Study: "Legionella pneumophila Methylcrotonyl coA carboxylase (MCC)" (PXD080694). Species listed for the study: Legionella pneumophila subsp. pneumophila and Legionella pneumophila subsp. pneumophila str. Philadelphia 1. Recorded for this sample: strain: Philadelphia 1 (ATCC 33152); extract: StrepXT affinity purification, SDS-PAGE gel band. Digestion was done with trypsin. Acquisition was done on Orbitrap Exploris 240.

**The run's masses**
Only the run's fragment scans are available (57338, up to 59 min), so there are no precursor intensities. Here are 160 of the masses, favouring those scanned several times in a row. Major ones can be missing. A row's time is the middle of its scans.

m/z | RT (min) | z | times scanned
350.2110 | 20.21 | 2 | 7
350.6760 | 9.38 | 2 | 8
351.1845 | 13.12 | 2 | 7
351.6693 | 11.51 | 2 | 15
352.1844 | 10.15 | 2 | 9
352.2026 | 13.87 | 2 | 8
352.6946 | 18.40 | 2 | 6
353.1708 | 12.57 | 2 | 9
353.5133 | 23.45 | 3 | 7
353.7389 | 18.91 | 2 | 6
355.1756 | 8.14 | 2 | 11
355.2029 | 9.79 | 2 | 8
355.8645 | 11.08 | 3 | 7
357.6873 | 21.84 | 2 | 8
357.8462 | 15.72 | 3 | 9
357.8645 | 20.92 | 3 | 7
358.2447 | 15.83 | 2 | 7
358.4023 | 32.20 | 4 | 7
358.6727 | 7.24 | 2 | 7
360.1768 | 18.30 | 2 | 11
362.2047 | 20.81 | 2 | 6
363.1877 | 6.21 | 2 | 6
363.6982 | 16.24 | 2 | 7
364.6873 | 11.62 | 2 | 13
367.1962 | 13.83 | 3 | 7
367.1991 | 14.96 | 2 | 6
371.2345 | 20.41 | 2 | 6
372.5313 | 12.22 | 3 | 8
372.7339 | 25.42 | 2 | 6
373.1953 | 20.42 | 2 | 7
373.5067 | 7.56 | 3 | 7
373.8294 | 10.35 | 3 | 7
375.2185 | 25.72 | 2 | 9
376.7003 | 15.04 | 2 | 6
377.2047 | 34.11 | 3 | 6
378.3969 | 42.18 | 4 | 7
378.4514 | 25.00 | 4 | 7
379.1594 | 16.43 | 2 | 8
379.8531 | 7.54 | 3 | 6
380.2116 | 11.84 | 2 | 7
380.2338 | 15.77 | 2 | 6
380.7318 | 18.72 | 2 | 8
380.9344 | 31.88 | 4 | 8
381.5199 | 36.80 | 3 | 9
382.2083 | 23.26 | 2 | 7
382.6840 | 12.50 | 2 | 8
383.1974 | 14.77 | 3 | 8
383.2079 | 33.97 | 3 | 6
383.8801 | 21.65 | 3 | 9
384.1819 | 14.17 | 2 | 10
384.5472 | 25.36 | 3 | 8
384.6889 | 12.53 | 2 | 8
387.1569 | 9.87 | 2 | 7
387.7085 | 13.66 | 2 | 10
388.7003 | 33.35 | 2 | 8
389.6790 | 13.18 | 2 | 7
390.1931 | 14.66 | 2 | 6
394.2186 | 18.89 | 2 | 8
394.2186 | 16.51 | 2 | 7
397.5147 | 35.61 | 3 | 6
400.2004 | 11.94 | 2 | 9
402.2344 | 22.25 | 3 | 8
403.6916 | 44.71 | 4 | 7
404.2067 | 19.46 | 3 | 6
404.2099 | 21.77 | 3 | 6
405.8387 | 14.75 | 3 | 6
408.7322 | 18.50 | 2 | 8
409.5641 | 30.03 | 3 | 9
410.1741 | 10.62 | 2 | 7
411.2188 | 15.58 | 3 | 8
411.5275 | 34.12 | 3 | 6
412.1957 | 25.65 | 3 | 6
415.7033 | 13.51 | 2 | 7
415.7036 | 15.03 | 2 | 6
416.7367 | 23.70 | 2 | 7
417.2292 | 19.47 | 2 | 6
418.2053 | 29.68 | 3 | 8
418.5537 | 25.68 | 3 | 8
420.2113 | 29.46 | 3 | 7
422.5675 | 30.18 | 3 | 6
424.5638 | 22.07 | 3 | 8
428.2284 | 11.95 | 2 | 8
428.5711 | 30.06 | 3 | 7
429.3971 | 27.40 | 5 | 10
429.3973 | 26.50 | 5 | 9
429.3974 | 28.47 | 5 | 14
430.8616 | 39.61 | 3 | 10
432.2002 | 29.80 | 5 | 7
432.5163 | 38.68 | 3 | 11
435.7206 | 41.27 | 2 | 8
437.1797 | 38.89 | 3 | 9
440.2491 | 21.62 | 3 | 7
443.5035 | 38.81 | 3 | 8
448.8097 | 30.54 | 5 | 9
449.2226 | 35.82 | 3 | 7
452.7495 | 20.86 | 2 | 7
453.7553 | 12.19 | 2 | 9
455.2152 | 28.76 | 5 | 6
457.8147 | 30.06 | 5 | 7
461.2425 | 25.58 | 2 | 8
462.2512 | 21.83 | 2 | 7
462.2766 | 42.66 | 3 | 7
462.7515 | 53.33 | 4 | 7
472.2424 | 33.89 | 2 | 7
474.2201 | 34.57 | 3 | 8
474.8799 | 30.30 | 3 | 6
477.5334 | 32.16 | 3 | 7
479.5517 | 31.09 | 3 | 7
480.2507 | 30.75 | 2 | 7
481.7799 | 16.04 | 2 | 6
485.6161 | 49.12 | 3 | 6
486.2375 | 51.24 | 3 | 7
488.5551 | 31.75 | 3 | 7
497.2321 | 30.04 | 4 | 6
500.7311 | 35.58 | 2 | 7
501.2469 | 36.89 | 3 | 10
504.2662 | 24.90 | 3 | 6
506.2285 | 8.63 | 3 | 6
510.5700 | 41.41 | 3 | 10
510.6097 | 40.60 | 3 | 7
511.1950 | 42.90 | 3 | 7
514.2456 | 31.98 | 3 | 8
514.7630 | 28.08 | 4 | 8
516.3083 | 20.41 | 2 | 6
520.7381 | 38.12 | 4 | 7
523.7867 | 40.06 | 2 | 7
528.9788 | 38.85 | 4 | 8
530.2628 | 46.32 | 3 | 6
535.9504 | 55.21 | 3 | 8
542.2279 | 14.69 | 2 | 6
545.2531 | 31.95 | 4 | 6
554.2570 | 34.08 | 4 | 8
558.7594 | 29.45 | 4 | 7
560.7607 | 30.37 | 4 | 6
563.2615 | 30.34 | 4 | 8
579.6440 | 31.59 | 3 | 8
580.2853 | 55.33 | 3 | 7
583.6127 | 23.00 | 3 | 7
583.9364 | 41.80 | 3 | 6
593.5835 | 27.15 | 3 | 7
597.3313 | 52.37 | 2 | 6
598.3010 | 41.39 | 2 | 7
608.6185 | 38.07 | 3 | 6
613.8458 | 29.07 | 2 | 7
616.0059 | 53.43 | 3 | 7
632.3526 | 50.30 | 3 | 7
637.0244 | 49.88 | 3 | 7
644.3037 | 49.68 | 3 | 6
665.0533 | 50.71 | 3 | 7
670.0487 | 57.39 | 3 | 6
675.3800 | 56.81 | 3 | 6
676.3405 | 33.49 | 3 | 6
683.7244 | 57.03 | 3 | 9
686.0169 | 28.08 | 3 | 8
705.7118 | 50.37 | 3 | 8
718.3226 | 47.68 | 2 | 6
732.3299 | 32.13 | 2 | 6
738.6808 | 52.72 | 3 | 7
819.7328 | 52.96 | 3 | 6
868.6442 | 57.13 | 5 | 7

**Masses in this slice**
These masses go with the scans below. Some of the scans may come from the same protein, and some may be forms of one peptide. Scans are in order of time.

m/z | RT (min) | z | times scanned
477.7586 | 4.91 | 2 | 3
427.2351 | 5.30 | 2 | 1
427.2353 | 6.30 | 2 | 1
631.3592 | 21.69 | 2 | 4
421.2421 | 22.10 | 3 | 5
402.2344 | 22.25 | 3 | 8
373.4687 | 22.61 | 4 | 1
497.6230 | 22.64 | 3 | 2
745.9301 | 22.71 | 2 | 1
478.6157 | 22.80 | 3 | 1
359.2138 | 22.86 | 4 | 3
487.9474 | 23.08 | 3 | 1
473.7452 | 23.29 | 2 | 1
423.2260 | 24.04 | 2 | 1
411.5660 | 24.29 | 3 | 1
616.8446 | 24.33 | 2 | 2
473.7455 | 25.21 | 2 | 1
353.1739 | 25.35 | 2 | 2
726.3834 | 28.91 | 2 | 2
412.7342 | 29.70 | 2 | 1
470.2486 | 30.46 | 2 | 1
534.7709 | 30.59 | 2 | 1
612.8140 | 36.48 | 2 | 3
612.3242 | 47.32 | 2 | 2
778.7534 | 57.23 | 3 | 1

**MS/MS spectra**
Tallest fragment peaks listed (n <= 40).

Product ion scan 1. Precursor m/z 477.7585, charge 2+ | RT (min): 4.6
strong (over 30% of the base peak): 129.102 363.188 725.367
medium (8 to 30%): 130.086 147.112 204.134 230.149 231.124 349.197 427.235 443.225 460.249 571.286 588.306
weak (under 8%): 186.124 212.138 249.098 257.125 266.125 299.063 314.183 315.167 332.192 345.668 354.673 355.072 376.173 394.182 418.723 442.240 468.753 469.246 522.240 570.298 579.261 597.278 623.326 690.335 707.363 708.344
Peak identities: y1 +K (147.112), y2 +G (204.134), y3 +Q (332.192), y4 +Q (460.249), y5 +Q (588.306), y6 +H (725.367), y6^2 (363.188), y7^2 +K (427.235), b2 +TK (230.149), b5 +HQQ (623.326), y1-H2O (129.102), y1-NH3 (130.086), y2-H2O (186.124), y3-H2O (314.183), y3-NH3 (315.167), y4-H2O (442.240), y4-NH3 (443.225), y5-NH3 (571.286), y6-NH3 (708.344), y6-NH3^2 (354.673), y7-NH3^2 (418.723), b2-H2O (212.138), b3-H2O (349.197), p-H2O^2 (468.753), p-NH3^2 (469.246), internal QQ (257.125), internal HQ (266.125), internal HQQ (394.182), internal HQQQ (522.240)
Proposed peptide: TKHQQQGK [0.99]
Source protein: Propionyl CoA carboxylase beta subunit (lpg1827, Q5ZUH1)

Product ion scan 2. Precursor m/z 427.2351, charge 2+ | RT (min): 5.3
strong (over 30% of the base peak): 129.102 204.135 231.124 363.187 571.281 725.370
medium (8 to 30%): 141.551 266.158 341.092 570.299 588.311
Relative to scan 1, the neutral mass is about 101.05 Da lighter. The peaks in common include scan 1's y2, y5, y6 and y6^2.
Peak identities: y2 +GK (204.135), y5 +QQQ (588.311), y6 +H (725.370), y6^2 (363.187), b2 +KH (266.158), y1-H2O (129.102), y5-NH3 (571.281)
Proposed peptide: KHQQQGK [0.95]
Source protein: Propionyl CoA carboxylase beta subunit (lpg1827, Q5ZUH1)

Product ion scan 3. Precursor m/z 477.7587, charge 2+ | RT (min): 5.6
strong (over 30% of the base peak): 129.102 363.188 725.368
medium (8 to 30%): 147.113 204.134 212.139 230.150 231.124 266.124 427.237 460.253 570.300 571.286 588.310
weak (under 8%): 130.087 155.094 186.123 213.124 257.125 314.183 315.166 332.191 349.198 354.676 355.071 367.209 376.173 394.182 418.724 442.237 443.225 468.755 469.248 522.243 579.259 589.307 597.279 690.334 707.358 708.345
The same precursor as scan 1. Recurring here: scan 1's y1, y2, y3, y4, y5, y6, y6^2 and y7^2.
Peak identities: y1 +K (147.113), y2 +G (204.134), y3 +Q (332.191), y4 +Q (460.253), y5 +Q (588.310), y6 +H (725.368), y6^2 (363.188), y7^2 +K (427.237), b2 +TK (230.150), b3 +H (367.209), y1-H2O (129.102), y1-NH3 (130.087), y2-H2O (186.123), y3-H2O (314.183), y3-NH3 (315.166), y4-NH3 (443.225), y5-NH3 (571.286), y6-NH3 (708.345), y6-NH3^2 (354.676), y7-NH3^2 (418.724), b2-H2O (212.139), b2-NH3 (213.124), b3-H2O (349.198), p-H2O^2 (468.755), p-NH3^2 (469.248), internal QQ (257.125), internal HQ (266.124), internal HQQ (394.182), internal HQQQ (522.243)
Proposed peptide: TKHQQQGK [0.99]
Source protein: Propionyl CoA carboxylase beta subunit (lpg1827, Q5ZUH1)

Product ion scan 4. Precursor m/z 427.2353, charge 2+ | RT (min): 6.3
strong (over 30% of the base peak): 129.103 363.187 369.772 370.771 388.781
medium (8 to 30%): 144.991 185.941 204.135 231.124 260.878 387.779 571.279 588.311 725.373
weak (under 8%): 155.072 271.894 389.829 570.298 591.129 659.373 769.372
Same precursor as scan 2. Shared peaks include scan 2's y2, y5, y6 and y6^2.
Peak identities: y2 +GK (204.135), y5 +QQQ (588.311), y6 +H (725.373), y6^2 (363.187), y1-H2O (129.103), y5-NH3 (571.279)
Proposed peptide: KHQQQGK [0.95]
Source protein: Propionyl CoA carboxylase beta subunit (lpg1827, Q5ZUH1)

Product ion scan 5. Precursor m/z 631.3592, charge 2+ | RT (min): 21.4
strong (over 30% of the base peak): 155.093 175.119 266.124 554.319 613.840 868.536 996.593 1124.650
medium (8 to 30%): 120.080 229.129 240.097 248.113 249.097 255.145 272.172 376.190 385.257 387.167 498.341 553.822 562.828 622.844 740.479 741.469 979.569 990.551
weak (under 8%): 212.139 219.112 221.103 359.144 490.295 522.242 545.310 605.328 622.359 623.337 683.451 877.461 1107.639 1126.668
Peak identities: y1 +R (175.119), y2 +P (272.172), y3 +L (385.257), y4 +L (498.341), y5 +K[Carbamidomethyl] (683.451), y6 +G (740.479), y7 +Q (868.536), y8 +Q (996.593), y9 +Q (1124.650), y9^2 (562.828), b2 +HQ (266.124), b4 +QQ (522.242), b7 +GK[Carbamidomethyl]L (877.461), b8 +L (990.551), y2-NH3 (255.145), y8-NH3 (979.569), y8-NH3^2 (490.295), y9-NH3 (1107.639), y9-NH3^2 (554.319), b2-H2O (248.113), b2-NH3 (249.097), p-H2O^2 (622.359), p-NH3^2 (622.844)
Proposed peptide: HQQQGK[Carbamidomethyl]LLPR [0.90]
Source protein: Propionyl CoA carboxylase beta subunit (lpg1827, Q5ZUH1)

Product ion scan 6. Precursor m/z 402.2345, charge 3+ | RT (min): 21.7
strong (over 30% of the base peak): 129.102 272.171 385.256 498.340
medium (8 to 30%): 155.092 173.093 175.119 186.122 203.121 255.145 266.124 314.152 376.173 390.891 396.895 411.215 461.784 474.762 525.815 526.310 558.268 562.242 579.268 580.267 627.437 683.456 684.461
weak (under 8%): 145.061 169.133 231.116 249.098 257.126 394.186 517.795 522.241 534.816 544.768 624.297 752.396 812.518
Relative to scan 5, the neutral mass is about 57.02 Da lighter. Recurring here: scan 5's b2, b4, y1, y2, y3 and y4. Shifted by that mass: scan 5's y6 to 683.456.
Peak identities: y1 +R (175.119), y2 +P (272.171), y3 +L (385.256), y4 +L (498.340), y6 +GK (683.456), b2 +HQ (266.124), b3 +Q (394.186), b4 +Q (522.241), b5 +G (579.268), y2-NH3 (255.145), b2-NH3 (249.098), b3-H2O (376.173), b5-NH3 (562.242), internal GK (186.122), internal QQ (257.126)
Proposed peptide: HQQQGKLLPR [0.99]
Source protein: Propionyl CoA carboxylase beta subunit (lpg1827, Q5ZUH1)

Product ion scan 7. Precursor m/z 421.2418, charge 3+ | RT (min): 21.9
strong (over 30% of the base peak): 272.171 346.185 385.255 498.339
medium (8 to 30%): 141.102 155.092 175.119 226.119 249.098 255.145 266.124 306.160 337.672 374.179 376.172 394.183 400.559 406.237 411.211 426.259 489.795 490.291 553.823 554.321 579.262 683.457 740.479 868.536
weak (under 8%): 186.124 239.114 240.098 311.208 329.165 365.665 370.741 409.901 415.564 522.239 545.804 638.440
Same neutral mass as scan 5, at another charge and at about the same time. Recurring here: scan 5's b4, y1, y2, y3, y4, y5, y6 and y7.
Peak identities: y1 +R (175.119), y2 +P (272.171), y3 +L (385.255), y4 +L (498.339), y5 +K[Carbamidomethyl] (683.457), y6 +G (740.479), y6^2 (370.741), y7 +Q (868.536), b2 +HQ (266.124), b3 +Q (394.183), b4 +Q (522.239), b5 +G (579.262), y2-NH3 (255.145), y7-NH3^2 (426.259), y8-NH3^2 (490.291), y9-NH3^2 (554.321), b2-NH3 (249.098), b3-H2O (376.172), b6-NH3^2 (374.179), p-NH3^3 (415.564)
Proposed peptide: HQQQGK[Carbamidomethyl]LLPR [0.90]
Source protein: Propionyl CoA carboxylase beta subunit (lpg1827, Q5ZUH1)

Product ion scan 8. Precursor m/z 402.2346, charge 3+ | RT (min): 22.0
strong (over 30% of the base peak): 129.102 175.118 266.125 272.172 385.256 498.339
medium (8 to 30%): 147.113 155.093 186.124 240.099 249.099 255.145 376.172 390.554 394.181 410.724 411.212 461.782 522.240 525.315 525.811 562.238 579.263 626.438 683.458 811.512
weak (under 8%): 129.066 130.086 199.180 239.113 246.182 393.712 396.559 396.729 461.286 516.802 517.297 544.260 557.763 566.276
Same precursor as scan 6 and at about the same time. Recurring here: scan 6's b3, b4, b5, y1, y2, y3, y4 and y6.
Peak identities: y1 +R (175.118), y2 +P (272.172), y3 +L (385.256), y4 +L (498.339), y5 +K (626.438), y6 +G (683.458), y7 +Q (811.512), b2 +HQ (266.125), b3 +Q (394.181), b4 +Q (522.240), b5 +G (579.263), b7^2 +KL (410.724), y2-NH3 (255.145), b2-NH3 (249.099), b3-H2O (376.172), b5-NH3 (562.238), p-NH3^3 (396.559), internal GK (186.124)
Proposed peptide: HQQQGKLLPR [0.99]
Source protein: Propionyl CoA carboxylase beta subunit (lpg1827, Q5ZUH1)

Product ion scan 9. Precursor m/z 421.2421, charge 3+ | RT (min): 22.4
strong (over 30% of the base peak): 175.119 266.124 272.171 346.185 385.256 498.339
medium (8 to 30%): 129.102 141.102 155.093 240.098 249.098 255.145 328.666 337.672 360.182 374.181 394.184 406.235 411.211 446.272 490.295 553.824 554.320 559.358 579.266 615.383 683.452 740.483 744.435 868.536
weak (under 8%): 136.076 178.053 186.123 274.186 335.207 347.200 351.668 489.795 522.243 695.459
The same neutral mass as scan 5, at another charge. The peaks in common include that scan's b4, y1, y2, y3, y4, y5, y6 and y7.
Peak identities: y1 +R (175.119), y2 +P (272.171), y3 +L (385.256), y4 +L (498.339), y5 +K[Carbamidomethyl] (683.452), y6 +G (740.483), y7 +Q (868.536), b2 +HQ (266.124), b3 +Q (394.184), b4 +Q (522.243), b5 +G (579.266), y2-NH3 (255.145), y9-NH3^2 (554.320), b2-NH3 (249.098), b6-NH3^2 (374.181)
Proposed peptide: HQQQGK[Carbamidomethyl]LLPR [0.90]
Source protein: Propionyl CoA carboxylase beta subunit (lpg1827, Q5ZUH1)

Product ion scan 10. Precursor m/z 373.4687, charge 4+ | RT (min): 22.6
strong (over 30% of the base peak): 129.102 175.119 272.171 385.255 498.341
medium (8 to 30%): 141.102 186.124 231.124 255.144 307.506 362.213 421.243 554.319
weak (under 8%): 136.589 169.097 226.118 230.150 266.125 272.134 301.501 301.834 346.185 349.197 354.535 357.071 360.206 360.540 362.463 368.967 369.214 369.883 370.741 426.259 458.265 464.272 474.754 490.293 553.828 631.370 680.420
Compared with scan 9, the neutral mass is about 229.14 Da heavier. Shared peaks include scan 9's y1, y2, y3 and y4.
Peak identities: y1 +R (175.119), y2 +P (272.171), y2^2 (136.589), y3 +L (385.255), y4 +L (498.341), y6^2 +GK[Carbamidomethyl] (370.741), y10^3 (421.243), b2 +TK (230.150), y2-NH3 (255.144), y7-NH3^2 (426.259), y9-NH3^2 (554.319), b3-H2O (349.197), p-H2O^4 (368.967), p-NH3^4 (369.214), internal HQ (266.125)
Proposed peptide: TKHQQQGK[Carbamidomethyl]LLPR [0.65]
Source protein: Propionyl CoA carboxylase beta subunit (lpg1827, Q5ZUH1), if the peptide is right

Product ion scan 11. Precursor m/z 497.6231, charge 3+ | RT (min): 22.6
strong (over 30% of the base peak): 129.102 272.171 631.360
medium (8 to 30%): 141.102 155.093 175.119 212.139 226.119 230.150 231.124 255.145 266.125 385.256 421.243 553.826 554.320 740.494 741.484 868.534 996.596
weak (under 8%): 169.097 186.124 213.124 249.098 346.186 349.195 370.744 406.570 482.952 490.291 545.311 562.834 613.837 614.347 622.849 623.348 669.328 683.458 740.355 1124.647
Against scan 9, the neutral mass is about 229.14 Da heavier. Recurring here: that scan's y1, y2, y3, y5 and y7.
Peak identities: y1 +R (175.119), y2 +P (272.171), y3 +L (385.256), y5 +K[Carbamidomethyl]L (683.458), y6^2 +G (370.744), y7 +Q (868.534), y8 +Q (996.596), y9 +Q (1124.647), y9^2 (562.834), y10^2 +H (631.360), y10^3 (421.243), b2 +TK (230.150), y2-NH3 (255.145), y8-NH3^2 (490.291), y9-NH3^2 (554.320), y10-NH3^2 (622.849), b2-H2O (212.139), b2-NH3 (213.124), b3-H2O (349.195), internal HQ (266.125), y10-NH3^2 isotope (623.348)
Proposed peptide: TKHQQQGK[Carbamidomethyl]LLPR [0.70]
Source protein: Propionyl CoA carboxylase beta subunit (lpg1827, Q5ZUH1), if the peptide is right

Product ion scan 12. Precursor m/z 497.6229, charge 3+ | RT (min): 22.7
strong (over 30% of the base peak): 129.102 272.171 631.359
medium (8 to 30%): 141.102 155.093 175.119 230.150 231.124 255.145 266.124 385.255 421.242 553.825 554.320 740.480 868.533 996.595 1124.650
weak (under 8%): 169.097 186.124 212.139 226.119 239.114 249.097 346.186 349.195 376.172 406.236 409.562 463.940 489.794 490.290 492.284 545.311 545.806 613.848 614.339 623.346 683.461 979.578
Relative to scan 9, this peptide measures about 229.14 Da heavier. Recurring here: scan 9's y1, y2, y3, y5, y6 and y7.
Peak identities: y1 +R (175.119), y2 +P (272.171), y3 +L (385.255), y5 +K[Carbamidomethyl]L (683.461), y6 +G (740.480), y7 +Q (868.533), y8 +Q (996.595), y9 +Q (1124.650), y10^2 +H (631.359), y10^3 (421.242), y11^3 +K (463.940), b2 +TK (230.150), y2-NH3 (255.145), y8-NH3^2 (490.290), y9-NH3^2 (554.320), b2-H2O (212.139), b3-H2O (349.195), internal HQ (266.124)
Proposed peptide: TKHQQQGK[Carbamidomethyl]LLPR [0.70]
Source protein: Propionyl CoA carboxylase beta subunit (lpg1827, Q5ZUH1), if the peptide is right

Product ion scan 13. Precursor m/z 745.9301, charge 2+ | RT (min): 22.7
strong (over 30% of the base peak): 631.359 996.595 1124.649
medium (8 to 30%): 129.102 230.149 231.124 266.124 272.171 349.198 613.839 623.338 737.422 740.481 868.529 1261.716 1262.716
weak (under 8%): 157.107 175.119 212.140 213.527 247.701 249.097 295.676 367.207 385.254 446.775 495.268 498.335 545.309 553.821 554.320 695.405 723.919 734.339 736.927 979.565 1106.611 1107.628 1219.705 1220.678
Relative to scan 9, this peptide measures about 229.14 Da heavier. The peaks in common include scan 9's y1, y2, y3, y4, y6 and y7. Moved by the same mass: scan 9's b2 to 495.268 (b4 here), b3 to 623.338 (b5 here).
Peak identities: y1 +R (175.119), y2 +P (272.171), y3 +L (385.254), y4 +L (498.335), y6 +GK[Carbamidomethyl] (740.481), y7 +Q (868.529), y8 +Q (996.595), y9 +Q (1124.649), y10 +H (1261.716), y10^2 (631.359), y11^2 +K (695.405), b2 +TK (230.149), b3 +H (367.207), b4 +Q (495.268), b5 +Q (623.338), b9 (1106.611), b10 +L (1219.705), y1-H2O (157.107), y8-NH3 (979.565), y9-NH3 (1107.628), y9-NH3^2 (554.320), b2-H2O (212.140), b3-H2O (349.198), p-H2O^2 (736.927), p-NH3^2 (737.422), internal HQ (266.124), y10 isotope (1262.716)
Proposed peptide: TKHQQQGK[Carbamidomethyl]LLPR [0.75]
Source protein: Propionyl CoA carboxylase beta subunit (lpg1827, Q5ZUH1), if the peptide is right

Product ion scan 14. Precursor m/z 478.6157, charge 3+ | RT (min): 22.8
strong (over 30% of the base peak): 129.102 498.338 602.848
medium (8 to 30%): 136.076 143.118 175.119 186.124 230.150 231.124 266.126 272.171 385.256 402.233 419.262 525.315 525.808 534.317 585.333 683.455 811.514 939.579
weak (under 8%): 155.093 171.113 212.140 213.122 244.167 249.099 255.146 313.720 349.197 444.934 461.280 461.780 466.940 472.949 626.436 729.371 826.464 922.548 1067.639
Relative to scan 9, the neutral mass is about 172.12 Da heavier. The peaks in common include that scan's y1, y2, y3 and y4.
Peak identities: y1 +R (175.119), y2 +P (272.171), y3 +L (385.256), y4 +L (498.338), y5 +K (626.436), y5^2 (313.720), y6 +G (683.455), y7 +Q (811.514), y8 +Q (939.579), y9 +Q (1067.639), y9^2 (534.317), y10^2 +H (602.848), y10^3 (402.233), y11^3 +K (444.934), b2 +TK (230.150), y2-NH3 (255.146), y8-NH3 (922.548), y8-NH3^2 (461.780), y9-NH3^2 (525.808), b2-H2O (212.140), b2-NH3 (213.122), b3-H2O (349.197), internal GK (186.124), internal HQ (266.126)
Proposed peptide: TKHQQQGKLLPR [0.98]
Source protein: Propionyl CoA carboxylase beta subunit (lpg1827, Q5ZUH1)

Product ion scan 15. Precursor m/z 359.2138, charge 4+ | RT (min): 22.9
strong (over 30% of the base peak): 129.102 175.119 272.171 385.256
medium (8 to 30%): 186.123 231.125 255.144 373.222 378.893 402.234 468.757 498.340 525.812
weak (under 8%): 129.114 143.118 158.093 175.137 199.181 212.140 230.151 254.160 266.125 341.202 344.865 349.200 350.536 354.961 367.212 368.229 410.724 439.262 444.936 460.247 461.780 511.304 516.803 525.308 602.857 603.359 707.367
The same neutral mass as scan 14, at another charge and at about the same time. The peaks in common include that scan's b2, y1, y2, y3, y4, y10^2, y10^3 and y11^3.
Peak identities: y1 +R (175.119), y2 +P (272.171), y3 +L (385.256), y4 +L (498.340), y10^2 (602.857), y10^3 (402.234), y11^3 +K (444.936), b2 +TK (230.151), b3 +H (367.212), b8^2 (468.757), b9^3 +L (350.536), y1-NH3 (158.093), y2-H2O (254.160), y2-NH3 (255.144), y3-NH3 (368.229), y8-NH3^2 (461.780), y9-NH3^2 (525.812), b2-H2O (212.140), b3-H2O (349.200), b8-NH3^2 (460.247), p-NH3^4 (354.961), internal GK (186.123), internal HQ (266.125), imm R (129.114), y10^2 isotope (603.359)
Proposed peptide: TKHQQQGKLLPR [0.99]
Source protein: Propionyl CoA carboxylase beta subunit (lpg1827, Q5ZUH1)

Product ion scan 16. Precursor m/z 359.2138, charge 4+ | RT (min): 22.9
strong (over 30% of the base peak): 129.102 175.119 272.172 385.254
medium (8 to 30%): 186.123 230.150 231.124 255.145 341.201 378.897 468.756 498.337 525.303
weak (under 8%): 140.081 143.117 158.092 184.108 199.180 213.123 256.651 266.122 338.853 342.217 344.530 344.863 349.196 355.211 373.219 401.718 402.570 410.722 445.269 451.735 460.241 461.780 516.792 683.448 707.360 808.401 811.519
Same precursor as scan 15 and at about the same time. The peaks in common include that scan's b2, b8^2, y1, y2, y3 and y4.
Peak identities: y1 +R (175.119), y2 +P (272.172), y3 +L (385.254), y4 +L (498.337), y6 +GK (683.448), y7 +Q (811.519), b2 +TK (230.150), b3^2 +H (184.108), b7 (808.401), b8^2 +K (468.756), b9^2 +L (525.303), y1-NH3 (158.092), y2-NH3 (255.145), y8-NH3^2 (461.780), b2-NH3 (213.123), b3-H2O (349.196), b8-NH3^2 (460.241), b9-NH3^2 (516.792), internal GK (186.123), internal HQ (266.122)
Proposed peptide: TKHQQQGKLLPR [0.98]
Source protein: Propionyl CoA carboxylase beta subunit (lpg1827, Q5ZUH1)

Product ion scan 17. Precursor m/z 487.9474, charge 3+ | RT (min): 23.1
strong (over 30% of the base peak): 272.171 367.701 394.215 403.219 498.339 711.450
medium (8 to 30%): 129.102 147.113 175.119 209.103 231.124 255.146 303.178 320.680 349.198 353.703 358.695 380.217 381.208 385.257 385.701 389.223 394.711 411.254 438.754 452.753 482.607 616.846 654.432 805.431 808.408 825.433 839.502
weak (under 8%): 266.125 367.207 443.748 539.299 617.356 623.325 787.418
Against scan 15, the neutral mass is about 27.99 Da heavier. Shared peaks include scan 15's b3, y1, y2, y3 and y4. Moved by the same mass, divided by the ion's charge: scan 15's y10^2 to 616.846.
Peak identities: y1 +R (175.119), y2 +P (272.171), y3 +L (385.257), y4 +L (498.339), y5 +K[Formyl] (654.432), y6 +G (711.450), y7 +Q (839.502), y10^2 +HQQ (616.846), b3 +TKH (367.207), b5 +QQ (623.325), b7 +QG (808.408), b9^2 +K[Formyl]L (539.299), y2-NH3 (255.146), b3-H2O (349.198)
Proposed peptide: TKHQQQGK[Formyl]LLPR [0.90]
Source protein: Propionyl CoA carboxylase beta subunit (lpg1827, Q5ZUH1)

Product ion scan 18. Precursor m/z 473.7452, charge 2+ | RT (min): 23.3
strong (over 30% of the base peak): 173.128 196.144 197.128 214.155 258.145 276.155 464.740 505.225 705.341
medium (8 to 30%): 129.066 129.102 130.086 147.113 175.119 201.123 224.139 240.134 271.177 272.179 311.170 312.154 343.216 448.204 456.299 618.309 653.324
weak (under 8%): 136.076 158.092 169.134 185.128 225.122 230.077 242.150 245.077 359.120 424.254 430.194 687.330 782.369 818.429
Peak identities: y1 +K (147.113), y2 +E (276.155), y4 +GD (448.204), y5 +G (505.225), y6 +L (618.309), y7 +S (705.341), y8 +I (818.429), b2 +QI (242.150), y1-H2O (129.102), y1-NH3 (130.086), y2-H2O (258.145), y4-H2O (430.194), y7-H2O (687.330), b2-H2O (224.139), b2-NH3 (225.122), b3-H2O (311.170), b3-NH3 (312.154), b4-H2O (424.254), b7-H2O (653.324), b8-H2O (782.369), a2 (214.155), p-H2O^2 (464.740), internal IS-CO (173.128), internal IS (201.123), internal GGD (230.077), internal DE (245.077), internal GGDE (359.120)
Proposed peptide: QISLGGDEK [0.99]
Source protein: Propionyl CoA carboxylase beta subunit (lpg1827, Q5ZUH1)

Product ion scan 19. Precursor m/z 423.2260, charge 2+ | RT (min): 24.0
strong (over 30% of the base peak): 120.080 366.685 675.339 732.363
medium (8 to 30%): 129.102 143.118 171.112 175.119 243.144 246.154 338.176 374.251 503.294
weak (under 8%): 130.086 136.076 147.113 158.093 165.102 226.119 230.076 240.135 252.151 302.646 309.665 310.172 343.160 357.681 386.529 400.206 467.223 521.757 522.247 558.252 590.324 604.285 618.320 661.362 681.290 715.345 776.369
Peak identities: y1 +R (175.119), y2 +A (246.154), y3 +K (374.251), y4 +E (503.294), y4^2 (252.151), y5 +D (618.320), y5^2 (309.665), y6 +G (675.339), y6^2 (338.176), y7 +G (732.363), y7^2 (366.685), b2 +LG (171.112), b4 +GD (343.160), y1-NH3 (158.093), y4-H2O^2 (243.144), y7-H2O^2 (357.681), a2 (143.118), internal GGD (230.076)
Proposed peptide: LGGDEKAR [0.99]
Source protein: Propionyl CoA carboxylase beta subunit (lpg1827, Q5ZUH1)

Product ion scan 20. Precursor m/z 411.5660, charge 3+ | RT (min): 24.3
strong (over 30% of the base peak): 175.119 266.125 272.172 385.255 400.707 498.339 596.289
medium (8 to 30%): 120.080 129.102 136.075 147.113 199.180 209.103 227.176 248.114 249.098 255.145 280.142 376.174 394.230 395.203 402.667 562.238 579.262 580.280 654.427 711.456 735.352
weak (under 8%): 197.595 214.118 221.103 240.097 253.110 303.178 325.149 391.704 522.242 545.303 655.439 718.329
Against scan 8, the neutral mass is about 27.99 Da heavier. Shared peaks include that scan's b2, b4, b5, y1, y2, y3 and y4. Moved by the same mass: that scan's y5 to 654.427, y6 to 711.456.
Peak identities: y1 +R (175.119), y2 +P (272.172), y3 +L (385.255), y4 +L (498.339), y5 +K[Formyl] (654.427), y6 +G (711.456), b2 +HQ (266.125), b3^2 +Q (197.595), b4 +Q (522.242), b5 +G (579.262), b6 +K[Formyl] (735.352), y2-NH3 (255.145), b2-H2O (248.114), b2-NH3 (249.098), b3-H2O (376.174), b4-NH3^2 (253.110), b5-NH3 (562.238), b6-NH3 (718.329), internal LL-CO (199.180), internal GK[Formyl] (214.118), internal LL (227.176)
Proposed peptide: HQQQGK[Formyl]LLPR [0.90]
Source protein: Propionyl CoA carboxylase beta subunit (lpg1827, Q5ZUH1)

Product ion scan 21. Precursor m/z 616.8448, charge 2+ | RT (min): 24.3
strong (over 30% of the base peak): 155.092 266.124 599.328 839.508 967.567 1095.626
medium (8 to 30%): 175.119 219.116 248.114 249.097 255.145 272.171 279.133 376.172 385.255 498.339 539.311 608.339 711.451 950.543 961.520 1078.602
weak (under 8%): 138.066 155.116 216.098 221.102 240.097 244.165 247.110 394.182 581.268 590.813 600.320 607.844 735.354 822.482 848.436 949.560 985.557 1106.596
Same neutral mass as scan 20, at another charge and at about the same time. Shared peaks include scan 20's b2, b6, y1, y2, y3, y4 and y6.
Peak identities: y1 +R (175.119), y2 +P (272.171), y3 +L (385.255), y4 +L (498.339), y6 +GK[Formyl] (711.451), y7 +Q (839.508), y8 +Q (967.567), y9 +Q (1095.626), b2 +HQ (266.124), b3 +Q (394.182), b6 +QGK[Formyl] (735.354), b7 +L (848.436), b8 +L (961.520), y2-NH3 (255.145), y7-NH3 (822.482), y8-NH3 (950.543), y9-NH3 (1078.602), b2-H2O (248.114), b2-NH3 (249.097), b3-H2O (376.172), p-H2O^2 (607.844), p-NH3^2 (608.339)
Proposed peptide: HQQQGK[Formyl]LLPR [0.90]
Source protein: Propionyl CoA carboxylase beta subunit (lpg1827, Q5ZUH1)

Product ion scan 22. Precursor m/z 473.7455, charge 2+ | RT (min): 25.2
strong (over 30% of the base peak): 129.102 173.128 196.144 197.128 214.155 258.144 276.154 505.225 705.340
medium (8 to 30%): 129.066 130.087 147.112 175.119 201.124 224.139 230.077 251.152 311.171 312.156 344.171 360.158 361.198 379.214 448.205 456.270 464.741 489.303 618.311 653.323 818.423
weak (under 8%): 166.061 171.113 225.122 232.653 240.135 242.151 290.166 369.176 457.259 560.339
The same precursor as scan 18, but 2 min later. Shared peaks include scan 18's b2, y1, y2, y4, y5, y6, y7 and y8.
Peak identities: y1 +K (147.112), y2 +E (276.154), y4 +GD (448.205), y5 +G (505.225), y6 +L (618.311), y7 +S (705.340), y8 +I (818.423), b2 +QI (242.151), y1-H2O (129.102), y1-NH3 (130.087), y2-H2O (258.144), y7-H2O^2 (344.171), b2-H2O (224.139), b2-NH3 (225.122), b3-H2O (311.171), b3-NH3 (312.156), b7-H2O (653.323), a2 (214.155), p-H2O^2 (464.741), internal LG (171.113), internal IS-CO (173.128), internal IS (201.124), internal GGD (230.077)
Proposed peptide: QISLGGDEK [0.99]
Source protein: Propionyl CoA carboxylase beta subunit (lpg1827, Q5ZUH1)

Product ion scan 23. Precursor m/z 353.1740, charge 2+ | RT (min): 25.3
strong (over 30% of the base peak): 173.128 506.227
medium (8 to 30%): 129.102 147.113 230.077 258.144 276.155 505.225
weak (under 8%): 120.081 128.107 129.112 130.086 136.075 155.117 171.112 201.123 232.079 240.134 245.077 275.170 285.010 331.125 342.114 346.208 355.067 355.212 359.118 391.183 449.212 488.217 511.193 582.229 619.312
Relative to scan 18, this peptide measures about 241.14 Da lighter. The peaks in common include scan 18's y1, y2 and y5.
Peak identities: y1 +K (147.113), y2 +E (276.155), y3 +D (391.183), y5 +GG (505.225), b2 +SL (201.123), b3 +G (258.144), y1-H2O (129.102), y1-NH3 (130.086), b3-H2O (240.134), a2 (173.128), internal LG (171.112), internal GGD (230.077), internal DE (245.077), internal GGDE (359.118)
Proposed peptide: SLGGDEK [0.95]
Source protein: Propionyl CoA carboxylase beta subunit (lpg1827, Q5ZUH1)

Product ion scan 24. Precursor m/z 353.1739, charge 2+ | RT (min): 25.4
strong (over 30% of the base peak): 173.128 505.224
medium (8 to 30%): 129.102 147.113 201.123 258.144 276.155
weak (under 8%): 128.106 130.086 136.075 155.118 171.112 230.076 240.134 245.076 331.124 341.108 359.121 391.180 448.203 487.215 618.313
The same precursor as scan 23 and at about the same time. Recurring here: that scan's b2, b3, y1, y2, y3 and y5.
Peak identities: y1 +K (147.113), y2 +E (276.155), y3 +D (391.180), y4 +G (448.203), y5 +G (505.224), y6 +L (618.313), b2 +SL (201.123), b3 +G (258.144), y1-H2O (129.102), y1-NH3 (130.086), y5-H2O (487.215), b3-H2O (240.134), a2 (173.128), internal LG (171.112), internal GGD (230.076), internal DE (245.076), internal GGDE (359.121)
Proposed peptide: SLGGDEK [0.99]
Source protein: Propionyl CoA carboxylase beta subunit (lpg1827, Q5ZUH1)

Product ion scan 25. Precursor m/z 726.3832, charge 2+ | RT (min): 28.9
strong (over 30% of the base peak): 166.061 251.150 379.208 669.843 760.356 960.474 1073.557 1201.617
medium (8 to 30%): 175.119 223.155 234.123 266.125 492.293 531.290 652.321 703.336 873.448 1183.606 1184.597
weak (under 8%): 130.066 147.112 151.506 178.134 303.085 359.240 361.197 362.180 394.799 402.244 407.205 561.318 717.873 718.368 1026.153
Peak identities: y1 +R (175.119), y3 +K[Formyl]A (402.244), y4 +E (531.290), y6 +GD (703.336), y7 +G (760.356), y8 +L (873.448), y9 +S (960.474), y10 +I (1073.557), y11 +Q (1201.617), y12^2 +H (669.843), b2 +IH (251.150), b3 +Q (379.208), b4 +I (492.293), y11-H2O (1183.606), y11-NH3 (1184.597), b3-H2O (361.197), b3-NH3 (362.180), b5-H2O (561.318), a2 (223.155), p-NH3^2 (717.873), internal HQ (266.125)
Proposed peptide: IHQISLGGDEK[Formyl]AR [0.90]
Source protein: Propionyl CoA carboxylase beta subunit (lpg1827, Q5ZUH1)

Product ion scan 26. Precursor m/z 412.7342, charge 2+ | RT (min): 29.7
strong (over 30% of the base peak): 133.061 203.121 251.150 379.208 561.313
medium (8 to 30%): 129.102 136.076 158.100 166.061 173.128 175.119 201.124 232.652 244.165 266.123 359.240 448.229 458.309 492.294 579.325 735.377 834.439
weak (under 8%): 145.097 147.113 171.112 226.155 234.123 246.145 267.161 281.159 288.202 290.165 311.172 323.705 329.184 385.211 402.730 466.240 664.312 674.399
Compared with scan 25, the neutral mass is about 627.30 Da lighter. Recurring here: scan 25's b2, b3 and b4. Moved by the same mass: that scan's y7 to 133.061 (y2 here), y8 to 246.145 (y3 here).
Peak identities: y2 +GG (133.061), y3 +L (246.145), b2 +IH (251.150), b3 +Q (379.208), b4 +I (492.294), b5 +S (579.325), b5^2 (290.165), b5-H2O (561.313), b5-H2O^2 (281.159), b6-H2O (674.399), internal LG (171.112), internal IS-CO (173.128), internal IS (201.124), internal HQ (266.123), internal QIS-H2O (311.172), internal QIS (329.184), internal HQIS (466.240)
Proposed peptide: IHQISLGG [0.98]
Source protein: Propionyl CoA carboxylase beta subunit (lpg1827, Q5ZUH1)

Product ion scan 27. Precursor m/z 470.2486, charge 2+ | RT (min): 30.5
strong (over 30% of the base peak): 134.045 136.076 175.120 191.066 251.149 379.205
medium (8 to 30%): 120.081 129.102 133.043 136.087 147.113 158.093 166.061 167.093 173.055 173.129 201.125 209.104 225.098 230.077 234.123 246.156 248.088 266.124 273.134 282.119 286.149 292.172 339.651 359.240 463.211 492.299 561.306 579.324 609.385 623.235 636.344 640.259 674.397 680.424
Against scan 26, the neutral mass is about 115.03 Da heavier. Shared peaks include that scan's b2, b3, b4 and b5. Moved by the same mass: that scan's y2 to 248.088 (y3 here).
Peak identities: y1 +D (134.045), y2 +G (191.066), y3 +G (248.088), b2 +IH (251.149), b3 +Q (379.205), b4 +I (492.299), b5 +S (579.324), y2-H2O (173.055), y3-H2O (230.077), b5-H2O (561.306), b6-H2O (674.397), internal IS-CO (173.129), internal IS (201.125), internal HQ (266.124)
Proposed peptide: IHQISLGGD [0.99]
Source protein: Propionyl CoA carboxylase beta subunit (lpg1827, Q5ZUH1)

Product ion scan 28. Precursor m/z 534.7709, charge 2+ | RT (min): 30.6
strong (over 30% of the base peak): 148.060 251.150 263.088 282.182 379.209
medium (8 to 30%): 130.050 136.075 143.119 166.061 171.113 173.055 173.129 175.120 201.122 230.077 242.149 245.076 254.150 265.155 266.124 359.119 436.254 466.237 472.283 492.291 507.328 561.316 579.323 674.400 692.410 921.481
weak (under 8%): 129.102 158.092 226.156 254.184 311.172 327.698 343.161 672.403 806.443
Against scan 27, the neutral mass is about 129.04 Da heavier. The peaks in common include scan 27's b2, b3, b4 and b5. Moved by the same mass: scan 27's y1 to 263.088 (y2 here).
Peak identities: y1 +E (148.060), y2 +D (263.088), b2 +IH (251.150), b3 +Q (379.209), b4 +I (492.291), b5 +S (579.323), b6 +L (692.410), b8 +GG (806.443), b9 +D (921.481), y1-H2O (130.050), y2-H2O (245.076), y4-H2O (359.119), b5-H2O (561.316), b6-H2O (674.400), internal LG-CO (143.119), internal LG (171.113), internal GD (173.055), internal IS-CO (173.129), internal IS (201.122), internal GGD (230.077), internal QI (242.149), internal HQ (266.124), internal LGGD (343.161), internal HQIS (466.237)
Proposed peptide: IHQISLGGDE [0.99]
Source protein: Propionyl CoA carboxylase beta subunit (lpg1827, Q5ZUH1)

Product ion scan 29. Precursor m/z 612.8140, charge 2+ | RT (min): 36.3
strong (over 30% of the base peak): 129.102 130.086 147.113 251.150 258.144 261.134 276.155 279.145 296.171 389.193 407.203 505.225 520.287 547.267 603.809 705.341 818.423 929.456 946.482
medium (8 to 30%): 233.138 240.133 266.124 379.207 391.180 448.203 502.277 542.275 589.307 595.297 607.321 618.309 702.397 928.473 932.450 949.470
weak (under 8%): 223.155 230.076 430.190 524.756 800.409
Compared with scan 22, the neutral mass is about 278.14 Da heavier. Recurring here: scan 22's y1, y2, y4, y5, y6, y7 and y8. Shifted by that mass: scan 22's b2 to 520.287 (b4 here).
Peak identities: y1 +K (147.113), y2 +E (276.155), y3 +D (391.180), y4 +G (448.203), y5 +G (505.225), y6 +L (618.309), y7 +S (705.341), y8 +I (818.423), y9 +Q (946.482), y10^2 +H (542.275), b2 +[Formyl]-IH (279.145), b3 +Q (407.203), b4 +I (520.287), b5 +S (607.321), b9 (949.470), y1-H2O (129.102), y1-NH3 (130.086), y2-H2O (258.144), y4-H2O (430.190), y8-H2O (800.409), y9-H2O (928.473), y9-NH3 (929.456), b2-H2O (261.134), b3-H2O (389.193), b4-H2O (502.277), b5-H2O (589.307), b6-H2O (702.397), b9-NH3 (932.450), a2 (251.150), a3 (379.207), p-H2O^2 (603.809), internal GGD (230.076), internal HQ (266.124)
Proposed peptide: [Formyl]-IHQISLGGDEK [0.90]
Source protein: Propionyl CoA carboxylase beta subunit (lpg1827, Q5ZUH1)

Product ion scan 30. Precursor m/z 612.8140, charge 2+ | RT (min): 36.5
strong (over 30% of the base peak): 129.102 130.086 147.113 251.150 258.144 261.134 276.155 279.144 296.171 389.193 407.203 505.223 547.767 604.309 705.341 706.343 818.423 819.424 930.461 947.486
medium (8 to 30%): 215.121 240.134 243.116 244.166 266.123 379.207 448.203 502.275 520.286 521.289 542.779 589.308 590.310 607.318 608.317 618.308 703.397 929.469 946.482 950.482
The same precursor as scan 29 and at about the same time. Shared peaks include scan 29's y1, y2, y4, y5, y6, y7, y8 and y9.
Peak identities: y1 +K (147.113), y2 +E (276.155), y4 +GD (448.203), y5 +G (505.223), y6 +L (618.308), y7 +S (705.341), y8 +I (818.423), y9 +Q (946.482), b2 +[Formyl]-IH (279.144), b3 +Q (407.203), b4 +I (520.286), b5 +S (607.318), y1-H2O (129.102), y1-NH3 (130.086), y2-H2O (258.144), b2-H2O (261.134), b3-H2O (389.193), b4-H2O (502.275), b5-H2O (589.308), a2 (251.150), a3 (379.207), internal HQ (266.123)
Proposed peptide: [Formyl]-IHQISLGGDEK [0.90]
Source protein: Propionyl CoA carboxylase beta subunit (lpg1827, Q5ZUH1)

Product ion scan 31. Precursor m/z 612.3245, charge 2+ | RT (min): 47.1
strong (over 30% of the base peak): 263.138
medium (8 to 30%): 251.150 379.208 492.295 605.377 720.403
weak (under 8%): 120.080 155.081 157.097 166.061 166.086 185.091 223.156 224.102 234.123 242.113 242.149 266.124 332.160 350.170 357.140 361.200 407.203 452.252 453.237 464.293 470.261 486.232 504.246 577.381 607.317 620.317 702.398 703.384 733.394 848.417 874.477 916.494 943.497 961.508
Peak identities: y1 +F (166.086), y2 +P (263.138), y3 +S (350.170), y5 +PG (504.246), b2 +LH (251.150), b3 +Q (379.208), b4 +L (492.295), b5 +L (605.377), b6 +D (720.403), b8 +PG (874.477), b9 +S (961.508), y3-H2O (332.160), y5-H2O (486.232), b3-H2O (361.200), b6-H2O (702.398), b9-H2O (943.497), a2 (223.156), a5 (577.381), internal PG (155.081), internal SP-CO (157.097), internal SP (185.091), internal PGS-H2O (224.102), internal PGS (242.113), internal QL (242.149), internal HQ (266.124), internal DPGS (357.140), internal QLLD (470.261), imm F (120.080)
Proposed peptide: LHQLLDPGSPF [0.99]
Source protein: Propionyl CoA carboxylase beta subunit (lpg1827, Q5ZUH1)

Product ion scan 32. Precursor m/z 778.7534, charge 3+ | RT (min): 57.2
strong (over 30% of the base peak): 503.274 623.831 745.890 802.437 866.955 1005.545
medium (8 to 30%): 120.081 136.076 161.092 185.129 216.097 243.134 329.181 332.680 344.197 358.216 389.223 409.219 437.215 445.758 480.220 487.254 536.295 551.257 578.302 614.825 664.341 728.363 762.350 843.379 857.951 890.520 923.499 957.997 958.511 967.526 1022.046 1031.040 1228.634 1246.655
Peak identities: y2 +AA (161.092), b4 (536.295), b5^2 +Q (332.680), b6^2 +L (389.223), b7 +L (890.520), b7^2 (445.758), b8 +D (1005.545), b8^2 (503.274), b11 +PGS (1246.655), b11^2 (623.831), b13^2 +PF (745.890), b14^2 +L (802.437), b15^2 +E (866.955), b16^2 +L (923.499), b18^2 +SQ (1031.040), b11-H2O (1228.634), b11-H2O^2 (614.825), b15-H2O^2 (857.951), b17-H2O^2 (957.997), b17-NH3^2 (958.511), b18-H2O^2 (1022.046), internal LA (185.129), internal SQ (216.097), internal LE (243.134), internal LSQ (329.181), internal PFLE (487.254), imm F (120.081)
Proposed peptide: ERLHQLLDPGSPFLELSQLAA [0.99]
Source protein: Propionyl CoA carboxylase beta subunit (lpg1827, Q5ZUH1)

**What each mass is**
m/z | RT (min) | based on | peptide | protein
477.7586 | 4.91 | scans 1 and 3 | TKHQQQGK | Propionyl CoA carboxylase beta subunit (Q5ZUH1)
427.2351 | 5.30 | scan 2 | KHQQQGK | Propionyl CoA carboxylase beta subunit (Q5ZUH1)
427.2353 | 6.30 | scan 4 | KHQQQGK | Propionyl CoA carboxylase beta subunit (Q5ZUH1)
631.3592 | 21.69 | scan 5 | HQQQGK[Carbamidomethyl]LLPR | Propionyl CoA carboxylase beta subunit (Q5ZUH1)
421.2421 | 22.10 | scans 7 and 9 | HQQQGK[Carbamidomethyl]LLPR | Propionyl CoA carboxylase beta subunit (Q5ZUH1)
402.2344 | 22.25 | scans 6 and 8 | HQQQGKLLPR | Propionyl CoA carboxylase beta subunit (Q5ZUH1)
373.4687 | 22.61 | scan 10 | TKHQQQGK[Carbamidomethyl]LLPR (uncertain) | Propionyl CoA carboxylase beta subunit (Q5ZUH1), if the peptide is right
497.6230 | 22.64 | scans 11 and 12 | TKHQQQGK[Carbamidomethyl]LLPR (uncertain) | Propionyl CoA carboxylase beta subunit (Q5ZUH1), if the peptide is right
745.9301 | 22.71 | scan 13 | TKHQQQGK[Carbamidomethyl]LLPR (uncertain) | Propionyl CoA carboxylase beta subunit (Q5ZUH1), if the peptide is right
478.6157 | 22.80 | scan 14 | TKHQQQGKLLPR | Propionyl CoA carboxylase beta subunit (Q5ZUH1)
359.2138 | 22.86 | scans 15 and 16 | TKHQQQGKLLPR | Propionyl CoA carboxylase beta subunit (Q5ZUH1)
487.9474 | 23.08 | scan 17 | TKHQQQGK[Formyl]LLPR | Propionyl CoA carboxylase beta subunit (Q5ZUH1)
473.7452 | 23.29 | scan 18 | QISLGGDEK | Propionyl CoA carboxylase beta subunit (Q5ZUH1)
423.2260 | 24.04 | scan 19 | LGGDEKAR | Propionyl CoA carboxylase beta subunit (Q5ZUH1)
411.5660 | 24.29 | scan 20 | HQQQGK[Formyl]LLPR | Propionyl CoA carboxylase beta subunit (Q5ZUH1)
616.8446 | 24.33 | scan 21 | HQQQGK[Formyl]LLPR | Propionyl CoA carboxylase beta subunit (Q5ZUH1)
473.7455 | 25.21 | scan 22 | QISLGGDEK | Propionyl CoA carboxylase beta subunit (Q5ZUH1)
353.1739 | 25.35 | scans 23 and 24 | SLGGDEK | Propionyl CoA carboxylase beta subunit (Q5ZUH1)
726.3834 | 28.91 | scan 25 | IHQISLGGDEK[Formyl]AR | Propionyl CoA carboxylase beta subunit (Q5ZUH1)
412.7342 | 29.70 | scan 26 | IHQISLGG | Propionyl CoA carboxylase beta subunit (Q5ZUH1)
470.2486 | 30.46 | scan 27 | IHQISLGGD | Propionyl CoA carboxylase beta subunit (Q5ZUH1)
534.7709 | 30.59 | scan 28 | IHQISLGGDE | Propionyl CoA carboxylase beta subunit (Q5ZUH1)
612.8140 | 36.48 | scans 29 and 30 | [Formyl]-IHQISLGGDEK | Propionyl CoA carboxylase beta subunit (Q5ZUH1)
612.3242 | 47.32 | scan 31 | LHQLLDPGSPF | Propionyl CoA carboxylase beta subunit (Q5ZUH1)
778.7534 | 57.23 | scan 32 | ERLHQLLDPGSPFLELSQLAA | Propionyl CoA carboxylase beta subunit (Q5ZUH1)

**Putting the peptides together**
- Scans 1, 2, 3, 4, 5, 6, 7, 8, 9, 14, 15, 16, 17, 18, 19, 20, 21, 22, 23, 24, 25, 26, 27, 28, 29, 30, 31 and 32: 14 peptides of Propionyl CoA carboxylase beta subunit (lpg1827, Q5ZUH1). These scans cover residues 33-78 of its 535 residues. Scans 10, 11, 12 and 13 may belong here too.